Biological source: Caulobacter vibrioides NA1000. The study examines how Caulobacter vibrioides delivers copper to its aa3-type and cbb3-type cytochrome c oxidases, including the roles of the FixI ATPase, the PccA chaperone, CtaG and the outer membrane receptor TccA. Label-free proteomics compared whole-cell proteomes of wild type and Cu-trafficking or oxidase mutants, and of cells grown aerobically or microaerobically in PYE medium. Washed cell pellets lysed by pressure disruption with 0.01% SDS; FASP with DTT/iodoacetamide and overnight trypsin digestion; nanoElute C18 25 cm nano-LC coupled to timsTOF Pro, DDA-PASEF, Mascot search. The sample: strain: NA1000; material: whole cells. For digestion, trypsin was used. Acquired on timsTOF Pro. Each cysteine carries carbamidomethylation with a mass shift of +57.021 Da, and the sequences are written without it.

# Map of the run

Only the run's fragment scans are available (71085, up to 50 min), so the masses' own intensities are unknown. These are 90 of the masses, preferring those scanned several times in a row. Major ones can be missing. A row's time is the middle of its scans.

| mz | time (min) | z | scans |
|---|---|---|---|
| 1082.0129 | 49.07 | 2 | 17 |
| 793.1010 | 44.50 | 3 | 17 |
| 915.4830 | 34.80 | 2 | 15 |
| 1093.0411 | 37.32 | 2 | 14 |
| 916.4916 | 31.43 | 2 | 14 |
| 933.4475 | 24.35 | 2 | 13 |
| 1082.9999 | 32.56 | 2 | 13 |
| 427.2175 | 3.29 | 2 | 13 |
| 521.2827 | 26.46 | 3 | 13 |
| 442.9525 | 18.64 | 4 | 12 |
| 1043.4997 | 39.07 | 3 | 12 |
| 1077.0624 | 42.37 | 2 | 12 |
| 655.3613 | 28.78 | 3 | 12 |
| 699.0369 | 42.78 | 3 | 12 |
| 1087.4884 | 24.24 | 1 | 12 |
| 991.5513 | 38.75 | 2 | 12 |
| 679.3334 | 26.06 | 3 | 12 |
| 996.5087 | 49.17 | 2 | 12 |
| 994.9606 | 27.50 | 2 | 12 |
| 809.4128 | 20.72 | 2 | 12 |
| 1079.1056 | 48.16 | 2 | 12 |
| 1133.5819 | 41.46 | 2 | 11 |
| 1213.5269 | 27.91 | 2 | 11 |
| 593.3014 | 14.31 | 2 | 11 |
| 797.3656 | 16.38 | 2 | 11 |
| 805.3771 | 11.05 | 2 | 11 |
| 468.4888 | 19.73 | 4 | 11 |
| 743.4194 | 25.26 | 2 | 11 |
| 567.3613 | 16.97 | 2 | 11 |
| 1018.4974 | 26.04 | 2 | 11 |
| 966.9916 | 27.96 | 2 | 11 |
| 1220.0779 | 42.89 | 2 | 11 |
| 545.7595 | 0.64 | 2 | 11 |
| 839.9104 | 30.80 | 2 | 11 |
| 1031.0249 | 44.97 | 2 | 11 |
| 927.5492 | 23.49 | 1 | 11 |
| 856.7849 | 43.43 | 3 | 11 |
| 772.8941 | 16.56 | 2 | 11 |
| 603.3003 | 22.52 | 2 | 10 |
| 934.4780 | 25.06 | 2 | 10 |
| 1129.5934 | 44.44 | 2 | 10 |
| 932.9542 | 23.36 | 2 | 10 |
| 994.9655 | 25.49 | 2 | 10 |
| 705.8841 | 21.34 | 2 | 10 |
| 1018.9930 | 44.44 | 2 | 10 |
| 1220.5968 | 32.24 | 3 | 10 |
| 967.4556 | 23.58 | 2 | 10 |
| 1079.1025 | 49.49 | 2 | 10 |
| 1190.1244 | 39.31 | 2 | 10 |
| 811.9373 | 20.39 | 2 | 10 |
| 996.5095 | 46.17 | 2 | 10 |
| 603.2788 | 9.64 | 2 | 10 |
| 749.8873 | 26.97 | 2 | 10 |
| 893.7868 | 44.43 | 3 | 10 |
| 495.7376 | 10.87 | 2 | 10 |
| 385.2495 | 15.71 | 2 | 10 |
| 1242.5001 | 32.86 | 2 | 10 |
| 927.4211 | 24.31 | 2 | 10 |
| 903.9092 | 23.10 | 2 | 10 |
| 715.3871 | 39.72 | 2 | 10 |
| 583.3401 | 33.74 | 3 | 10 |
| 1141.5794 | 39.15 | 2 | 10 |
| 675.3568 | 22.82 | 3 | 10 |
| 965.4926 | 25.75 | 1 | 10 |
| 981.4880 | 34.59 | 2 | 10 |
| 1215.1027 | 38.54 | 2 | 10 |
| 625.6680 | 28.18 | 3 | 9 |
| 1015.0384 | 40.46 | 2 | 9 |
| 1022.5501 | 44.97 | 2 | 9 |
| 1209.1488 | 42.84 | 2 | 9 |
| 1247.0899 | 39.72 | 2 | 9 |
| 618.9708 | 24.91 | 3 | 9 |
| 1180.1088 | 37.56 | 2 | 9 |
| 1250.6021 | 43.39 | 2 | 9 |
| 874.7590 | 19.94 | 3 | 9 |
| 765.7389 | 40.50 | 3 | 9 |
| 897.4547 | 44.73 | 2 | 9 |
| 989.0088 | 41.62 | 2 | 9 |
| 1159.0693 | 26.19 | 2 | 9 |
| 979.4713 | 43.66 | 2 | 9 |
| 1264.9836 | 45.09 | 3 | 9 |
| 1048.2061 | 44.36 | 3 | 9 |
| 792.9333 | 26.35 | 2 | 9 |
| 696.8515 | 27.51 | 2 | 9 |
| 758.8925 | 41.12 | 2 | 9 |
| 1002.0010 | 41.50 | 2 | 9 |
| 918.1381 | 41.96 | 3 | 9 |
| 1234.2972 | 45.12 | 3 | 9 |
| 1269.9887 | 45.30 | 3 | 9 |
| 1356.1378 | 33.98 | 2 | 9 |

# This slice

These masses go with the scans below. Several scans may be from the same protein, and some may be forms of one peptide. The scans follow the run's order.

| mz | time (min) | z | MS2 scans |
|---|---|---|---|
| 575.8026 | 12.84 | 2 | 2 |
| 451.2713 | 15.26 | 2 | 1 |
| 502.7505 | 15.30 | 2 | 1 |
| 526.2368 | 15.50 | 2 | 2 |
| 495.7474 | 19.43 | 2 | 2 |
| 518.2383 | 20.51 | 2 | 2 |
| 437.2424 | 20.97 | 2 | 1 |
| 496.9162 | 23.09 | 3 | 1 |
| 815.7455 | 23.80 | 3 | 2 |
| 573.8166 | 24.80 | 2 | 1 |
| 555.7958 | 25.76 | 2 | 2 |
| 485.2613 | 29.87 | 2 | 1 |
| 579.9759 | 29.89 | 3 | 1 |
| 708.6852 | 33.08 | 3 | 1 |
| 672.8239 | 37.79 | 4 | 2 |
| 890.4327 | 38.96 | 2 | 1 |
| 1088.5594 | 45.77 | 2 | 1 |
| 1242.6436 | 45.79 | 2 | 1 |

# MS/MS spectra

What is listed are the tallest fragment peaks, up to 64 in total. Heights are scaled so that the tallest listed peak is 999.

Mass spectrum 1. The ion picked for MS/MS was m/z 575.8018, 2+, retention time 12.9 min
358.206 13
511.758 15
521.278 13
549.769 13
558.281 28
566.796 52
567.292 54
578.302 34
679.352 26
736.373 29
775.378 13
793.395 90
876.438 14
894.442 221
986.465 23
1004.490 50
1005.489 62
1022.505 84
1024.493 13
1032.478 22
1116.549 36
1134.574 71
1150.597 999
Rank 1: KQTGGTGQFAR
Reliability: 0.99
Other contenders: none
Fragment matches:
358.206 13 b3
511.758 15 y10^2
521.278 13 y4
549.769 13 none
558.281 28 none
566.796 52 prec-18^2
567.292 54 prec-17^2
578.302 34 y5
679.352 26 y6
736.373 29 y7
775.378 13 y8-18
793.395 90 y8
876.438 14 y9-18
894.442 221 y9
986.465 23 none
1004.490 50 y10-18
1005.489 62 y10-17
1022.505 84 y10
1024.493 13 none
1032.478 22 none
1116.549 36 none
1134.574 71 none
1150.597 999 prec

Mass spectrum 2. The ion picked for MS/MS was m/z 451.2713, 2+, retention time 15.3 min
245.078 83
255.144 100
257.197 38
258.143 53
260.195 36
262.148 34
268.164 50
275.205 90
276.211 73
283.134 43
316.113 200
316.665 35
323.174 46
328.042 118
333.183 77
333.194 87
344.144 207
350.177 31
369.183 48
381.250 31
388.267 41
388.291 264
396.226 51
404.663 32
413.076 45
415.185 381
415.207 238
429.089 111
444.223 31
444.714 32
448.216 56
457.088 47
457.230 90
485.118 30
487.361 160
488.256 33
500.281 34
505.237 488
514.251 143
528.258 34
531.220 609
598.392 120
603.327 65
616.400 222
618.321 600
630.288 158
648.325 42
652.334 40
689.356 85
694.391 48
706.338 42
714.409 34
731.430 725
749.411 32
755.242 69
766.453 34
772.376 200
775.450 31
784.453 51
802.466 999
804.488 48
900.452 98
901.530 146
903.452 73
Rank 1: VADEVIKK
Reliability: 0.99
Other contenders: none
Fragment matches:
245.078 83 none
255.144 100 none
257.197 38 y2-18
258.143 53 a3
260.195 36 none
262.148 34 none
268.164 50 none
275.205 90 y2
276.211 73 none
283.134 43 none
316.113 200 int. ADE
316.665 35 none
323.174 46 none
328.042 118 none
333.183 77 none
333.194 87 none
344.144 207 int. DEV
350.177 31 none
369.183 48 none
381.250 31 none
388.267 41 none
388.291 264 y3
396.226 51 none
404.663 32 none
413.076 45 none
415.185 381 b4
415.207 238 none
429.089 111 none
444.223 31 none
444.714 32 none
448.216 56 none
457.088 47 none
457.230 90 int. DEVI
485.118 30 none
487.361 160 y4
488.256 33 none
500.281 34 none
505.237 488 none
514.251 143 b5
528.258 34 none
531.220 609 none
598.392 120 y5-18
603.327 65 none
616.400 222 y5
618.321 600 none
630.288 158 none
648.325 42 none
652.334 40 none
689.356 85 none
694.391 48 none
706.338 42 none
714.409 34 y6-17
731.430 725 y6
749.411 32 none
755.242 69 none
766.453 34 none
772.376 200 none
775.450 31 none
784.453 51 y7-18
802.466 999 y7
804.488 48 none
900.452 98 none
901.530 146 prec
903.452 73 none

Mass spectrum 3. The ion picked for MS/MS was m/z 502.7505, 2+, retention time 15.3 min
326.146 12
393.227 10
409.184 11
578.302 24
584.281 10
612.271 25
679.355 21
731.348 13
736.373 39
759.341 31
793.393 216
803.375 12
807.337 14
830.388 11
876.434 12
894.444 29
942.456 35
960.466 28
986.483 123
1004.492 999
Compared with scan 1, the neutral mass is about 146.10 Da lighter. Recurring here: that scan's y5, y6, y7 and y8.
Rank 1: QT(-18.01)GGTGQFAR
Reliability: 0.80
Other contenders: none
Fragment matches:
326.146 12 b4
393.227 10 y3
409.184 11 b5-18
578.302 24 y5
584.281 10 a7
612.271 25 b7
679.355 21 y6
731.348 13 a8
736.373 39 y7
759.341 31 b8
793.393 216 y8
803.375 12 none
807.337 14 none
830.388 11 b9
876.434 12 y9
894.444 29 none
942.456 35 none
960.466 28 none
986.483 123 none
1004.492 999 prec

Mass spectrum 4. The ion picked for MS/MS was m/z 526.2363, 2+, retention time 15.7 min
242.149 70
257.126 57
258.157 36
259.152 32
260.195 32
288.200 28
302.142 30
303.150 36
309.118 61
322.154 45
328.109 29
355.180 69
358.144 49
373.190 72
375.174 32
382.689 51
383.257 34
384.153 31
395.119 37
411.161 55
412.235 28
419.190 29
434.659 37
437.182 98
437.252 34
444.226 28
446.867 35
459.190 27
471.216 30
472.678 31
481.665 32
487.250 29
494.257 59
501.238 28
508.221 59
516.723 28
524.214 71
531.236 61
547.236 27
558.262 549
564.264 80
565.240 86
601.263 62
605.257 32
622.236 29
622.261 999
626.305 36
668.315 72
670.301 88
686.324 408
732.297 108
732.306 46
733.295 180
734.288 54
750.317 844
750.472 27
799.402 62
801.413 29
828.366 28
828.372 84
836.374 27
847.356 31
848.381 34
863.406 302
Rank 1: GMIQGQDM(+15.99)R
Reliability: 0.99
Other contenders: none
Fragment matches:
242.149 70 int. IQ
257.126 57 none
258.157 36 y2-64
259.152 32 none
260.195 32 none
288.200 28 none
302.142 30 none
303.150 36 none
309.118 61 none
322.154 45 y2
328.109 29 none
355.180 69 none
358.144 49 none
373.190 72 int. MIQ
375.174 32 none
382.689 51 none
383.257 34 none
384.153 31 none
395.119 37 none
411.161 55 none
412.235 28 none
419.190 29 none
434.659 37 none
437.182 98 y3
437.252 34 none
444.226 28 none
446.867 35 none
459.190 27 none
471.216 30 none
472.678 31 none
481.665 32 none
487.250 29 none
494.257 59 none
501.238 28 y4-64
508.221 59 none
516.723 28 none
524.214 71 none
531.236 61 none
547.236 27 y4-18
558.262 549 y5-64
564.264 80 none
565.240 86 y4
601.263 62 none
605.257 32 none
622.236 29 none
622.261 999 y5
626.305 36 none
668.315 72 none
670.301 88 none
686.324 408 y6-64
732.297 108 none
732.306 46 y6-18
733.295 180 y6-17
734.288 54 none
750.317 844 y6
750.472 27 none
799.402 62 y7-64
801.413 29 none
828.366 28 none
828.372 84 none
836.374 27 none
847.356 31 none
848.381 34 none
863.406 302 y7

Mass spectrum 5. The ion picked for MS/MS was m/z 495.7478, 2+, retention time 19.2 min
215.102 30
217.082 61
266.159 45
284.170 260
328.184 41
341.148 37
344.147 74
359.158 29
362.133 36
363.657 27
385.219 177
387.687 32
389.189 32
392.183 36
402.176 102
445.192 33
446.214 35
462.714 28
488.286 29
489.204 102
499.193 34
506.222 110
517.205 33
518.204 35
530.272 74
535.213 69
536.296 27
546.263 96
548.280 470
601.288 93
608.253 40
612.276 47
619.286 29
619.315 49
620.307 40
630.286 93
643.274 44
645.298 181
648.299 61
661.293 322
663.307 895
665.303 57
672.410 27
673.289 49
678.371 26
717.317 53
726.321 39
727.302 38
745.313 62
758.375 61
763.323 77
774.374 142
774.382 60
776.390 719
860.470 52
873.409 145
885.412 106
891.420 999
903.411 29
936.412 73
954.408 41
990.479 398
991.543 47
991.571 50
Rank 1: VDIDYTHK
Reliability: 0.99
Other contenders: none
Fragment matches:
215.102 30 b2
217.082 61 none
266.159 45 y2-18
284.170 260 y2
328.184 41 b3
341.148 37 none
344.147 74 none
359.158 29 none
362.133 36 none
363.657 27 none
385.219 177 y3
387.687 32 none
389.189 32 none
392.183 36 int. IDY
402.176 102 int. YTH
445.192 33 none
446.214 35 y7^2
462.714 28 none
488.286 29 none
489.204 102 none
499.193 34 none
506.222 110 none
517.205 33 int. DYTH
518.204 35 none
530.272 74 y4-18
535.213 69 none
536.296 27 none
546.263 96 none
548.280 470 y4
601.288 93 none
608.253 40 none
612.276 47 none
619.286 29 none
619.315 49 none
620.307 40 none
630.286 93 none
643.274 44 none
645.298 181 y5-18
648.299 61 none
661.293 322 none
663.307 895 y5
665.303 57 none
672.410 27 none
673.289 49 none
678.371 26 none
717.317 53 none
726.321 39 none
727.302 38 none
745.313 62 none
758.375 61 y6-18
763.323 77 none
774.374 142 none
774.382 60 none
776.390 719 y6
860.470 52 none
873.409 145 y7-18
885.412 106 none
891.420 999 y7
903.411 29 none
936.412 73 none
954.408 41 none
990.479 398 prec
991.543 47 none
991.571 50 none

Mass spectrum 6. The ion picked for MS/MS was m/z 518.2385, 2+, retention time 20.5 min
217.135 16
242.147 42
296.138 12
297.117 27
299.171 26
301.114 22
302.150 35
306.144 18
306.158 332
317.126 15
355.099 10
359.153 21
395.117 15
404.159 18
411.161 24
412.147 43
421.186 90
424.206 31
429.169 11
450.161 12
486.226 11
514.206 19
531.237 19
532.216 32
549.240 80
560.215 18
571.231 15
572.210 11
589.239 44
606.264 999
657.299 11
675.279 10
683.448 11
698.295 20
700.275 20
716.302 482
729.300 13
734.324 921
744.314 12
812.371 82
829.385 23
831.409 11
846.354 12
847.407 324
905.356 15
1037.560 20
Against scan 4, the neutral mass is about 16.00 Da lighter. Shifted by that mass: that scan's y2 to 306.158, y3 to 421.186, y4 to 549.240, y5 to 606.264, y6 to 734.324.
Rank 1: GMIQGQDMR
Reliability: 0.99
Other contenders: none
Fragment matches:
217.135 16 none
242.147 42 int. IQ
296.138 12 none
297.117 27 none
299.171 26 int. IQG
301.114 22 int. GQD
302.150 35 b3
306.144 18 none
306.158 332 y2
317.126 15 none
355.099 10 none
359.153 21 y6-17^2
395.117 15 none
404.159 18 y3-17
411.161 24 none
412.147 43 none
421.186 90 y3
424.206 31 y7^2
429.169 11 int. QGQD
450.161 12 none
486.226 11 none
514.206 19 none
531.237 19 y4-18
532.216 32 y4-17
549.240 80 y4
560.215 18 none
571.231 15 none
572.210 11 none
589.239 44 y5-17
606.264 999 y5
657.299 11 none
675.279 10 none
683.448 11 none
698.295 20 none
700.275 20 none
716.302 482 y6-18
729.300 13 none
734.324 921 y6
744.314 12 none
812.371 82 none
829.385 23 y7-18
831.409 11 none
846.354 12 none
847.407 324 y7
905.356 15 none
1037.560 20 none

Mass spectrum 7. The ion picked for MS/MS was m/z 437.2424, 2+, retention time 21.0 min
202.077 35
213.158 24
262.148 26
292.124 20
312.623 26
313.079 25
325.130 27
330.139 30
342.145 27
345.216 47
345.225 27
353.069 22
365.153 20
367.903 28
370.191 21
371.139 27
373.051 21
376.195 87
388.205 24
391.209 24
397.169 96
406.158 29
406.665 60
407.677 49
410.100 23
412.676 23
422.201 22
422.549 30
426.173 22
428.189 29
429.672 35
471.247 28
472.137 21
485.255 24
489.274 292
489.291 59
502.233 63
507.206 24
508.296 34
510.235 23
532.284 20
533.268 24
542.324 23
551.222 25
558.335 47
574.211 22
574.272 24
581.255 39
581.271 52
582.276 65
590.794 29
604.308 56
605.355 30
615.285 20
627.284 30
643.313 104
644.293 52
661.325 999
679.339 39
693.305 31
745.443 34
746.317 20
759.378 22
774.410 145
Rank 1: VIGDLNSR
Reliability: 0.99
Other contenders: none
Fragment matches:
202.077 35 none
213.158 24 b2
262.148 26 y2
292.124 20 none
312.623 26 none
313.079 25 none
325.130 27 none
330.139 30 none
342.145 27 none
345.216 47 none
345.225 27 none
353.069 22 none
365.153 20 none
367.903 28 none
370.191 21 none
371.139 27 none
373.051 21 none
376.195 87 y3
388.205 24 none
391.209 24 none
397.169 96 none
406.158 29 none
406.665 60 none
407.677 49 none
410.100 23 none
412.676 23 none
422.201 22 none
422.549 30 none
426.173 22 none
428.189 29 none
429.672 35 none
471.247 28 none
472.137 21 none
485.255 24 none
489.274 292 y4
489.291 59 none
502.233 63 none
507.206 24 none
508.296 34 none
510.235 23 none
532.284 20 none
533.268 24 none
542.324 23 none
551.222 25 none
558.335 47 none
574.211 22 none
574.272 24 none
581.255 39 none
581.271 52 none
582.276 65 none
590.794 29 none
604.308 56 y5
605.355 30 none
615.285 20 none
627.284 30 none
643.313 104 y6-18
644.293 52 y6-17
661.325 999 y6
679.339 39 none
693.305 31 none
745.443 34 none
746.317 20 none
759.378 22 none
774.410 145 y7

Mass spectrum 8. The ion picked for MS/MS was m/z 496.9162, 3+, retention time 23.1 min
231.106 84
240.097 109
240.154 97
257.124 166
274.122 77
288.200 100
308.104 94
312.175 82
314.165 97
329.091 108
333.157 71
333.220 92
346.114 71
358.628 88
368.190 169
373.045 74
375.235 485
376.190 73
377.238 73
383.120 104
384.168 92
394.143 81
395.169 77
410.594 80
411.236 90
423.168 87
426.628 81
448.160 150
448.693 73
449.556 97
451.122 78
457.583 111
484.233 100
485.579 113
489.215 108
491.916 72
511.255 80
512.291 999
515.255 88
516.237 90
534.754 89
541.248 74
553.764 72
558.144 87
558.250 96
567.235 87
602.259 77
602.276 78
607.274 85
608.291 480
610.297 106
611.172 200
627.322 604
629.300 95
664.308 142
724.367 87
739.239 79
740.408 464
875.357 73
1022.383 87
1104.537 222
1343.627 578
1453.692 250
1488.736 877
Rank 1: KQQGCFLDHSIR
Reliability: 0.99
Other contenders: none
Fragment matches:
231.106 84 none
240.097 109 none
240.154 97 none
257.124 166 int. QQ
274.122 77 none
288.200 100 y2
308.104 94 none
312.175 82 none
314.165 97 y5^2
329.091 108 none
333.157 71 none
333.220 92 none
346.114 71 none
358.628 88 none
368.190 169 b3-17
373.045 74 none
375.235 485 y3
376.190 73 int. FLD
377.238 73 none
383.120 104 none
384.168 92 none
394.143 81 none
395.169 77 none
410.594 80 none
411.236 90 none
423.168 87 none
426.628 81 none
448.160 150 none
448.693 73 none
449.556 97 none
451.122 78 none
457.583 111 none
484.233 100 none
485.579 113 none
489.215 108 none
491.916 72 none
511.255 80 none
512.291 999 y4
515.255 88 y8-18^2
516.237 90 none
534.754 89 none
541.248 74 none
553.764 72 none
558.144 87 none
558.250 96 none
567.235 87 none
602.259 77 none
602.276 78 b5
607.274 85 none
608.291 480 y10-17^2
610.297 106 y5-17
611.172 200 none
627.322 604 y5
629.300 95 none
664.308 142 none
724.367 87 none
739.239 79 none
740.408 464 y6
875.357 73 none
1022.383 87 none
1104.537 222 y9
1343.627 578 y11-17
1453.692 250 none
1488.736 877 prec

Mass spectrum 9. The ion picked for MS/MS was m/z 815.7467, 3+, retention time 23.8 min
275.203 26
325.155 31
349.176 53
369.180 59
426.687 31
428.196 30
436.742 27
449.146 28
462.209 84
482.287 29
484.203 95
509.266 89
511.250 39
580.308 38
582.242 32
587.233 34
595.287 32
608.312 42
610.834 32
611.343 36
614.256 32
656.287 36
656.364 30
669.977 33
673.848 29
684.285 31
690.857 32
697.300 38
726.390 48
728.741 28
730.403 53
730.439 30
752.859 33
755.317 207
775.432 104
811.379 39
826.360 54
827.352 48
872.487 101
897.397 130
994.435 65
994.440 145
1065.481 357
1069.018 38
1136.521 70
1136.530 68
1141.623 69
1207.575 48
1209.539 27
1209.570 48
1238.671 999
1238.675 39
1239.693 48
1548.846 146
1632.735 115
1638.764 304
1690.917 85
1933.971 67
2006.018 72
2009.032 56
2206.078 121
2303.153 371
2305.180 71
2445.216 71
Rank 1: AAPAEADEAAPAAAPPTAAAPAASEKK
Reliability: 0.99
Other contenders: none
Fragment matches:
275.203 26 y2
325.155 31 none
349.176 53 none
369.180 59 none
426.687 31 none
428.196 30 none
436.742 27 y9^2
449.146 28 none
462.209 84 none
482.287 29 none
484.203 95 int. PAEAD
509.266 89 none
511.250 39 b6
580.308 38 none
582.242 32 none
587.233 34 none
595.287 32 none
608.312 42 none
610.834 32 y13-18^2
611.343 36 none
614.256 32 none
656.287 36 none
656.364 30 none
669.977 33 none
673.848 29 none
684.285 31 none
690.857 32 none
697.300 38 none
726.390 48 y16^2
728.741 28 none
730.403 53 y7
730.439 30 none
752.859 33 none
755.317 207 b8
775.432 104 none
811.379 39 none
826.360 54 b9
827.352 48 none
872.487 101 y9
897.397 130 b10
994.435 65 none
994.440 145 b11
1065.481 357 b12
1069.018 38 none
1136.521 70 b13
1136.530 68 none
1141.623 69 y12
1207.575 48 b14
1209.539 27 none
1209.570 48 none
1238.671 999 none
1238.675 39 y13
1239.693 48 none
1548.846 146 y17
1632.735 115 none
1638.764 304 none
1690.917 85 y19
1933.971 67 none
2006.018 72 y22
2009.032 56 none
2206.078 121 y24
2303.153 371 y25
2305.180 71 none
2445.216 71 prec

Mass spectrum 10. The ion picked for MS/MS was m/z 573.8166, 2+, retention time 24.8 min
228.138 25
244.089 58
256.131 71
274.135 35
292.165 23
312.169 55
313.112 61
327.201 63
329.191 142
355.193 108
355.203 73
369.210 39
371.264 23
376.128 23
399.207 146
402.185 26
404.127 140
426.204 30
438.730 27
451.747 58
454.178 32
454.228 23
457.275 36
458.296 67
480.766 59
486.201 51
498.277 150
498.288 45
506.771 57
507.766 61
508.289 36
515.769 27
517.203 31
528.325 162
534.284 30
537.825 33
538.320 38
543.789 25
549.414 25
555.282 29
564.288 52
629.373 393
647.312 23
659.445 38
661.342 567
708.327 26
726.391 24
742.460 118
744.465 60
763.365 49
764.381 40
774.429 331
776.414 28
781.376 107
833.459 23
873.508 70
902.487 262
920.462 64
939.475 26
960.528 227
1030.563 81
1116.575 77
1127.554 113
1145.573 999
Rank 1: SVSVIYVSHR
Reliability: 0.99
Other contenders: none
Fragment matches:
228.138 25 none
244.089 58 none
256.131 71 b3-18
274.135 35 b3
292.165 23 none
312.169 55 none
313.112 61 none
327.201 63 none
329.191 142 none
355.193 108 b4-18
355.203 73 none
369.210 39 none
371.264 23 none
376.128 23 none
399.207 146 y3
402.185 26 none
404.127 140 none
426.204 30 none
438.730 27 none
451.747 58 none
454.178 32 none
454.228 23 none
457.275 36 none
458.296 67 none
480.766 59 y8^2
486.201 51 none
498.277 150 y4
498.288 45 none
506.771 57 none
507.766 61 none
508.289 36 none
515.769 27 none
517.203 31 none
528.325 162 none
534.284 30 none
537.825 33 none
538.320 38 none
543.789 25 none
549.414 25 none
555.282 29 none
564.288 52 none
629.373 393 none
647.312 23 none
659.445 38 none
661.342 567 y5
708.327 26 none
726.391 24 none
742.460 118 none
744.465 60 none
763.365 49 none
764.381 40 none
774.429 331 y6
776.414 28 none
781.376 107 none
833.459 23 none
873.508 70 y7
902.487 262 none
920.462 64 none
939.475 26 none
960.528 227 y8
1030.563 81 none
1116.575 77 none
1127.554 113 none
1145.573 999 none

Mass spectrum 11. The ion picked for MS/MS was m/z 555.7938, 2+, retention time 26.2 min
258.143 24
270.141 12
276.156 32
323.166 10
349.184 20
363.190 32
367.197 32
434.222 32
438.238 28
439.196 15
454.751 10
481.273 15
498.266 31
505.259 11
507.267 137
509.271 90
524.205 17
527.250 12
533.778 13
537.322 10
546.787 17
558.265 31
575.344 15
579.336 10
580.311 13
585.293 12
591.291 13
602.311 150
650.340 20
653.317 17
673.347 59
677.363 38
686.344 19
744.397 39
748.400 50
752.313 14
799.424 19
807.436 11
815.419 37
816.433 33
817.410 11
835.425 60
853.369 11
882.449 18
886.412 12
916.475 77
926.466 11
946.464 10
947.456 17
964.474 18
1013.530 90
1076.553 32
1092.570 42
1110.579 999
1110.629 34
Rank 1: PPTAAAPAASEK
Reliability: 0.99
Other contenders: none
Fragment matches:
258.143 24 y2-18
270.141 12 none
276.156 32 y2
323.166 10 none
349.184 20 b4-18
363.190 32 y3
367.197 32 b4
434.222 32 y4
438.238 28 b5
439.196 15 none
454.751 10 none
481.273 15 none
498.266 31 y11-18^2
505.259 11 y5
507.267 137 y11^2
509.271 90 b6
524.205 17 none
527.250 12 none
533.778 13 none
537.322 10 none
546.787 17 prec-18^2
558.265 31 none
575.344 15 none
579.336 10 none
580.311 13 none
585.293 12 y6-17
591.291 13 none
602.311 150 y6
650.340 20 none
653.317 17 none
673.347 59 y7
677.363 38 b8
686.344 19 none
744.397 39 y8
748.400 50 b9
752.313 14 none
799.424 19 none
807.436 11 a10
815.419 37 y9
816.433 33 none
817.410 11 b10-18
835.425 60 b10
853.369 11 none
882.449 18 none
886.412 12 none
916.475 77 y10
926.466 11 none
946.464 10 b11-18
947.456 17 none
964.474 18 b11
1013.530 90 y11
1076.553 32 none
1092.570 42 none
1110.579 999 prec
1110.629 34 none

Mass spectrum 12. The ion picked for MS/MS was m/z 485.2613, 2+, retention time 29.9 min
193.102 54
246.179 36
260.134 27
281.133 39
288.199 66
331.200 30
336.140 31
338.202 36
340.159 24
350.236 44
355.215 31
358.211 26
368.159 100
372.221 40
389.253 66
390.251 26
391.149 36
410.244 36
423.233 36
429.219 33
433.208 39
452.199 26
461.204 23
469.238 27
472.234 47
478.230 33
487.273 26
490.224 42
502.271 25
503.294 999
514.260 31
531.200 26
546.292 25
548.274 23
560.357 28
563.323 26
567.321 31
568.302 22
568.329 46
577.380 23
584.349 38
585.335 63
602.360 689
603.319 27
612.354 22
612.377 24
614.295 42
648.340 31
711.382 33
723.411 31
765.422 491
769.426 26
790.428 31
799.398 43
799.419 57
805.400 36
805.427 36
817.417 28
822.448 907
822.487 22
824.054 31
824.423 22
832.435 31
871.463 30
Rank 1: FGYVNTLR
Reliability: 0.99
Other contenders: none
Fragment matches:
193.102 54 none
246.179 36 none
260.134 27 none
281.133 39 none
288.199 66 y2
331.200 30 none
336.140 31 none
338.202 36 none
340.159 24 a3
350.236 44 none
355.215 31 none
358.211 26 none
368.159 100 b3
372.221 40 y3-17
389.253 66 y3
390.251 26 none
391.149 36 none
410.244 36 none
423.233 36 none
429.219 33 none
433.208 39 none
452.199 26 none
461.204 23 none
469.238 27 none
472.234 47 none
478.230 33 int. YVNT
487.273 26 none
490.224 42 none
502.271 25 none
503.294 999 y4
514.260 31 none
531.200 26 none
546.292 25 none
548.274 23 none
560.357 28 none
563.323 26 none
567.321 31 none
568.302 22 none
568.329 46 none
577.380 23 none
584.349 38 y5-18
585.335 63 y5-17
602.360 689 y5
603.319 27 none
612.354 22 none
612.377 24 none
614.295 42 none
648.340 31 none
711.382 33 none
723.411 31 none
765.422 491 y6
769.426 26 none
790.428 31 none
799.398 43 none
799.419 57 none
805.400 36 none
805.427 36 y7-17
817.417 28 none
822.448 907 y7
822.487 22 none
824.054 31 none
824.423 22 none
832.435 31 none
871.463 30 none

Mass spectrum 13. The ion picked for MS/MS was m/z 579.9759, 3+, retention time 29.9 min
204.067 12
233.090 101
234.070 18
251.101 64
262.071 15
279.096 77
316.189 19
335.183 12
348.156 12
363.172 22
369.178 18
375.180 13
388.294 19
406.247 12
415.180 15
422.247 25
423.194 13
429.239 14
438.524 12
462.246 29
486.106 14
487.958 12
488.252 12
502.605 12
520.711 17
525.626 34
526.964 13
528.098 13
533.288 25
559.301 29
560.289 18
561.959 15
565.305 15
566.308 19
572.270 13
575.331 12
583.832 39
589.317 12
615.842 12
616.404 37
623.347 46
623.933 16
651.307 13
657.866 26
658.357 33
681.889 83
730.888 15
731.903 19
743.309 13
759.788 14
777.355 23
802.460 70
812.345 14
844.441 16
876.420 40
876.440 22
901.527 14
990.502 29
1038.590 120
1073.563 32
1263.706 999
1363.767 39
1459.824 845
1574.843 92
Compared with scan 2, this peptide measures about 836.38 Da heavier. Shared peaks include that scan's y3, y5 and y7.
Rank 1: YDPVPQHVADEVIKK
Reliability: 0.99
Other contenders: none
Fragment matches:
204.067 12 none
233.090 101 none
234.070 18 none
251.101 64 a2
262.071 15 none
279.096 77 b2
316.189 19 none
335.183 12 none
348.156 12 a3
363.172 22 none
369.178 18 none
375.180 13 none
388.294 19 y3
406.247 12 none
415.180 15 int. VADE
422.247 25 none
423.194 13 none
429.239 14 none
438.524 12 none
462.246 29 int. VPQH
486.106 14 none
487.958 12 none
488.252 12 none
502.605 12 none
520.711 17 none
525.626 34 none
526.964 13 none
528.098 13 none
533.288 25 none
559.301 29 int. PVPQH
560.289 18 none
561.959 15 none
565.305 15 none
566.308 19 none
572.270 13 b5
575.331 12 none
583.832 39 y10^2
589.317 12 none
615.842 12 none
616.404 37 y5
623.347 46 y11-18^2
623.933 16 none
651.307 13 none
657.866 26 none
658.357 33 none
681.889 83 y12^2
730.888 15 none
731.903 19 none
743.309 13 none
759.788 14 none
777.355 23 none
802.460 70 y7
812.345 14 none
844.441 16 none
876.420 40 none
876.440 22 none
901.527 14 y8
990.502 29 none
1038.590 120 y9
1073.563 32 none
1263.706 999 y11
1363.767 39 none
1459.824 845 y13
1574.843 92 y14

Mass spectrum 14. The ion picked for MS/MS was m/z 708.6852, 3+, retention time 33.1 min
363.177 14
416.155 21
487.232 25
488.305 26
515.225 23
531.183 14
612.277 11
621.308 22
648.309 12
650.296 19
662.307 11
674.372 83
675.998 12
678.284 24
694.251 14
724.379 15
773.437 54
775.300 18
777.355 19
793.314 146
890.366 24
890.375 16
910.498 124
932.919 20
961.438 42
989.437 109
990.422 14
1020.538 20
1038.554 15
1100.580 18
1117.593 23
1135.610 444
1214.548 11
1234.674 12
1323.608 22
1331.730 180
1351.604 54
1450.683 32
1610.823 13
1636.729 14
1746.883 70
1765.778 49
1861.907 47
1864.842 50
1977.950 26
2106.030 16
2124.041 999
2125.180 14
Rank 1: VYDHYDPVPQHVADEVIK
Reliability: 0.99
Other contenders: none
Fragment matches:
363.177 14 int. PQH
416.155 21 int. YDH
487.232 25 a4
488.305 26 y4
515.225 23 b4
531.183 14 int. DHYD
612.277 11 none
621.308 22 y16^3
648.309 12 int. PQHVAD
650.296 19 a5
662.307 11 none
674.372 83 y6
675.998 12 none
678.284 24 b5
694.251 14 none
724.379 15 none
773.437 54 y7
775.300 18 b6-18
777.355 19 none
793.314 146 b6
890.366 24 b7
890.375 16 none
910.498 124 y8
932.919 20 b16^2
961.438 42 a8
989.437 109 b8
990.422 14 none
1020.538 20 y9-18
1038.554 15 y9
1100.580 18 none
1117.593 23 y10-18
1135.610 444 y10
1214.548 11 b10
1234.674 12 y11
1323.608 22 a11
1331.730 180 y12
1351.604 54 b11
1450.683 32 b12
1610.823 13 none
1636.729 14 b14
1746.883 70 y15
1765.778 49 b15
1861.907 47 y16
1864.842 50 b16
1977.950 26 b17
2106.030 16 none
2124.041 999 prec
2125.180 14 none

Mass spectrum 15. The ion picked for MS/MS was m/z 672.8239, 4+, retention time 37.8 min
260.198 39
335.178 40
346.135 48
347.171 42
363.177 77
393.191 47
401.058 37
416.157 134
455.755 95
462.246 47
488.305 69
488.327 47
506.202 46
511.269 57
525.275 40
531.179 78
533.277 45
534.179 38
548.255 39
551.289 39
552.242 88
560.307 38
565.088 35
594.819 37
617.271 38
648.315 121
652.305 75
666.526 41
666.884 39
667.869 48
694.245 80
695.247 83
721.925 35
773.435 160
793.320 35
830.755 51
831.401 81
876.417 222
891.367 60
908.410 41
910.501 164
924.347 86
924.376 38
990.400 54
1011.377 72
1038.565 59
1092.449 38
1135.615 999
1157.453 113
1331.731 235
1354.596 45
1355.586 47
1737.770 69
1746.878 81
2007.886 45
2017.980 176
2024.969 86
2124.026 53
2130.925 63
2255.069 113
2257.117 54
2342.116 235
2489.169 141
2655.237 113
Against scan 14, this peptide measures about 564.23 Da heavier. The peaks in common include that scan's y4, y7, y8, y9, y10, y12 and y15.
Rank 1: AQFSMVYDHYDPVPQHVADEVIK
Reliability: 0.99
Other contenders: none
Fragment matches:
260.198 39 y2
335.178 40 none
346.135 48 none
347.171 42 b3
363.177 77 int. PQH
393.191 47 none
401.058 37 none
416.157 134 int. YDH
455.755 95 y8^2
462.246 47 int. VPQH
488.305 69 y4
488.327 47 none
506.202 46 none
511.269 57 y9-17^2
525.275 40 none
531.179 78 int. DHYD
533.277 45 none
534.179 38 none
548.255 39 none
551.289 39 none
552.242 88 none
560.307 38 none
565.088 35 none
594.819 37 none
617.271 38 none
648.315 121 none
652.305 75 none
666.526 41 none
666.884 39 none
667.869 48 none
694.245 80 none
695.247 83 none
721.925 35 none
773.435 160 y7
793.320 35 none
830.755 51 none
831.401 81 none
876.417 222 none
891.367 60 none
908.410 41 none
910.501 164 y8
924.347 86 none
924.376 38 b8-18
990.400 54 none
1011.377 72 none
1038.565 59 y9
1092.449 38 none
1135.615 999 y10
1157.453 113 none
1331.731 235 y12
1354.596 45 none
1355.586 47 none
1737.770 69 none
1746.878 81 y15
2007.886 45 none
2017.980 176 none
2024.969 86 y17
2124.026 53 y18
2130.925 63 none
2255.069 113 y19
2257.117 54 none
2342.116 235 y20
2489.169 141 y21
2655.237 113 none

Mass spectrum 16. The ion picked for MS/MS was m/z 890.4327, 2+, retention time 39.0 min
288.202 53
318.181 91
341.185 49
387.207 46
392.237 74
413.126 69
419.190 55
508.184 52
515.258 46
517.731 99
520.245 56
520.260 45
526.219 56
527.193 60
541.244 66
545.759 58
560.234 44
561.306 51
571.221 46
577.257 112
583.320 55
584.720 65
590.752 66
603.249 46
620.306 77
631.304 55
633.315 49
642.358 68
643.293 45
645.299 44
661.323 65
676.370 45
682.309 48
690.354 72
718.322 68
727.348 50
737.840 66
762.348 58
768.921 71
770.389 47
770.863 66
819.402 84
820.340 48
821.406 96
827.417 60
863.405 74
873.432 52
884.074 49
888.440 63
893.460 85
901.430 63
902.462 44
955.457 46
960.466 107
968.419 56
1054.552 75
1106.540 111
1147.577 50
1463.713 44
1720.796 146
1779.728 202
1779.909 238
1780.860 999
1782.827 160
Rank 1: FVASGDVADVEVADMVR
Reliability: 0.90
Other contenders: none
Fragment matches:
288.202 53 none
318.181 91 b3
341.185 49 none
387.207 46 b4-18
392.237 74 none
413.126 69 none
419.190 55 none
508.184 52 none
515.258 46 none
517.731 99 none
520.245 56 none
520.260 45 y4
526.219 56 none
527.193 60 none
541.244 66 none
545.759 58 none
560.234 44 none
561.306 51 none
571.221 46 none
577.257 112 b6
583.320 55 none
584.720 65 none
590.752 66 none
603.249 46 none
620.306 77 none
631.304 55 none
633.315 49 none
642.358 68 none
643.293 45 none
645.299 44 none
661.323 65 none
676.370 45 none
682.309 48 none
690.354 72 y6
718.322 68 none
727.348 50 none
737.840 66 none
762.348 58 none
768.921 71 none
770.389 47 none
770.863 66 none
819.402 84 y7
820.340 48 none
821.406 96 none
827.417 60 none
863.405 74 none
873.432 52 none
884.074 49 none
888.440 63 none
893.460 85 none
901.430 63 y8-17
902.462 44 none
955.457 46 none
960.466 107 none
968.419 56 none
1054.552 75 none
1106.540 111 none
1147.577 50 none
1463.713 44 none
1720.796 146 none
1779.728 202 none
1779.909 238 none
1780.860 999 none
1782.827 160 none

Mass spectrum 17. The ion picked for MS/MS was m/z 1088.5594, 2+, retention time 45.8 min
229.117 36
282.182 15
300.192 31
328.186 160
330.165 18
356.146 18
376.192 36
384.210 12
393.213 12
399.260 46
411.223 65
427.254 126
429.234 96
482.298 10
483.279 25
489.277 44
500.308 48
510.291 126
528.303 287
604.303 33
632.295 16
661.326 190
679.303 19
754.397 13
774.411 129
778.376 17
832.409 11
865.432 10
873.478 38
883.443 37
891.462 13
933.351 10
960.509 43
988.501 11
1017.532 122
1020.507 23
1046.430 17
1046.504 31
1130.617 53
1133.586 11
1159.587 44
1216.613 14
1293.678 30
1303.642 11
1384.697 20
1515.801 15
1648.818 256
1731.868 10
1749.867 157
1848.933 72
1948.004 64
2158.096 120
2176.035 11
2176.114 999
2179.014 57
Against scan 7, the neutral mass is about 1302.63 Da heavier. Recurring here: scan 7's y3, y4, y5, y6 and y7. Shifted by that mass: that scan's b2 to 1515.801 (b14 here).
Rank 1: VEVVTPEEYLGSVIGDLNSR
Reliability: 0.99
Other contenders: none
Fragment matches:
229.117 36 b2
282.182 15 none
300.192 31 a3
328.186 160 b3
330.165 18 none
356.146 18 int. PEE
376.192 36 y3
384.210 12 none
393.213 12 none
399.260 46 a4
411.223 65 none
427.254 126 b4
429.234 96 int. EVVT
482.298 10 none
483.279 25 none
489.277 44 y4
500.308 48 a5
510.291 126 b5-18
528.303 287 b5
604.303 33 y5
632.295 16 int. PEEYL
661.326 190 y6
679.303 19 none
754.397 13 b7
774.411 129 y7
778.376 17 none
832.409 11 none
865.432 10 b8-18
873.478 38 y8
883.443 37 b8
891.462 13 none
933.351 10 none
960.509 43 y9
988.501 11 none
1017.532 122 y10
1020.507 23 none
1046.430 17 none
1046.504 31 b9
1130.617 53 y11
1133.586 11 none
1159.587 44 b10
1216.613 14 b11
1293.678 30 y12
1303.642 11 b12
1384.697 20 b13-18
1515.801 15 b14
1648.818 256 y15
1731.868 10 y16-18
1749.867 157 y16
1848.933 72 y17
1948.004 64 y18
2158.096 120 none
2176.035 11 none
2176.114 999 prec
2179.014 57 none

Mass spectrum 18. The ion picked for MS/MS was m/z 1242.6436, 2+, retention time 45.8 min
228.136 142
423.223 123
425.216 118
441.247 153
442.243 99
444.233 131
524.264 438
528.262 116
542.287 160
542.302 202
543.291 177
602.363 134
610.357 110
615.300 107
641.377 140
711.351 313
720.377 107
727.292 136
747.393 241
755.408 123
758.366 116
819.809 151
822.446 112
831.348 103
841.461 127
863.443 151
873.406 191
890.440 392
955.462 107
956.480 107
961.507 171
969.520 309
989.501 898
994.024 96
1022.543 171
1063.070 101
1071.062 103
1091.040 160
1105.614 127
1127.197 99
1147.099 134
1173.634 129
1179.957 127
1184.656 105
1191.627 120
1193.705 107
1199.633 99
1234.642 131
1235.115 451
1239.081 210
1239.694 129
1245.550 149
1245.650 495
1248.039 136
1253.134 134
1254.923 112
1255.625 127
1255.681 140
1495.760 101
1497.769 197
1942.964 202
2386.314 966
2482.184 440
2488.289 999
Rank 1: GNATVVNAYVPLANMFGYVNTLR
Reliability: 0.90
Other contenders: none
Fragment matches:
228.136 142 none
423.223 123 none
425.216 118 b5-18
441.247 153 none
442.243 99 none
444.233 131 none
524.264 438 none
528.262 116 none
542.287 160 b6
542.302 202 none
543.291 177 none
602.363 134 y5
610.357 110 none
615.300 107 none
641.377 140 none
711.351 313 none
720.377 107 none
727.292 136 none
747.393 241 none
755.408 123 none
758.366 116 none
819.809 151 none
822.446 112 y7
831.348 103 none
841.461 127 none
863.443 151 none
873.406 191 b9-17
890.440 392 b9
955.462 107 none
956.480 107 none
961.507 171 a10
969.520 309 y8
989.501 898 b10
994.024 96 none
1022.543 171 none
1063.070 101 none
1071.062 103 y19^2
1091.040 160 none
1105.614 127 none
1127.197 99 none
1147.099 134 none
1173.634 129 none
1179.957 127 none
1184.656 105 none
1191.627 120 none
1193.705 107 none
1199.633 99 b12
1234.642 131 none
1235.115 451 none
1239.081 210 none
1239.694 129 none
1245.550 149 none
1245.650 495 none
1248.039 136 none
1253.134 134 none
1254.923 112 none
1255.625 127 none
1255.681 140 none
1495.760 101 y13
1497.769 197 b15-18
1942.964 202 y17
2386.314 966 none
2482.184 440 none
2488.289 999 none

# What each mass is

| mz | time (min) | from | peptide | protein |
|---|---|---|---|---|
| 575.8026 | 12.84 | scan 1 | KQTGGTGQFAR | fusA |
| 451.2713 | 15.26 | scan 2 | VADEVIKK | fusA |
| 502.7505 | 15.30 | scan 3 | QT(-18.01)GGTGQFAR (uncertain) | fusA, if the peptide is right |
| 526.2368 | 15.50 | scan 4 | GMIQGQDM(+15.99)R | fusA |
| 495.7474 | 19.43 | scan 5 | VDIDYTHK | fusA |
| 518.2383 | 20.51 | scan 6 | GMIQGQDMR | fusA |
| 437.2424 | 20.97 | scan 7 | VIGDLNSR | fusA |
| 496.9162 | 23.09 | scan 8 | KQQGCFLDHSIR | iatA |
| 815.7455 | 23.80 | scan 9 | AAPAEADEAAPAAAPPTAAAPAASEKK | Uncharacterized protein (A0A0H3C5I4) |
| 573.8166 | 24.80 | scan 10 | SVSVIYVSHR | iatA |
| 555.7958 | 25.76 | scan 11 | PPTAAAPAASEK | Uncharacterized protein (A0A0H3C5I4) |
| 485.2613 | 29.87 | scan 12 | FGYVNTLR | fusA |
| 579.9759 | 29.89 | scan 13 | YDPVPQHVADEVIKK | fusA |
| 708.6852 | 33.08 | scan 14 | VYDHYDPVPQHVADEVIK | fusA |
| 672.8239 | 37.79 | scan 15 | AQFSMVYDHYDPVPQHVADEVIK | fusA |
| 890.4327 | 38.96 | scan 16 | FVASGDVADVEVADMVR | iatA |
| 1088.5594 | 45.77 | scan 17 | VEVVTPEEYLGSVIGDLNSR | fusA |
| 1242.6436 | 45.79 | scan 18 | GNATVVNAYVPLANMFGYVNTLR | fusA |

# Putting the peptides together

- Scans 1, 2, 4, 5, 6, 7, 12, 13, 14, 15, 17 and 18: 11 peptides of Elongation factor G (fusA, B8H414). These scans cover residues 491-509, 608-627, 629-660 and 667-690 of its 692 residues. Scan 3 may belong here too.
- Scans 8, 10 and 16: 3 peptides of Inositol transport ATP-binding protein IatA (iatA, A0A0H3C4W6). These scans cover residues 190-199, 218-234 and 344-355 of its 515 residues.
- Scans 9 and 11: 2 peptides of Uncharacterized protein (CCNA_00765, A0A0H3C5I4). These scans cover residues 70-96 of its 96 residues.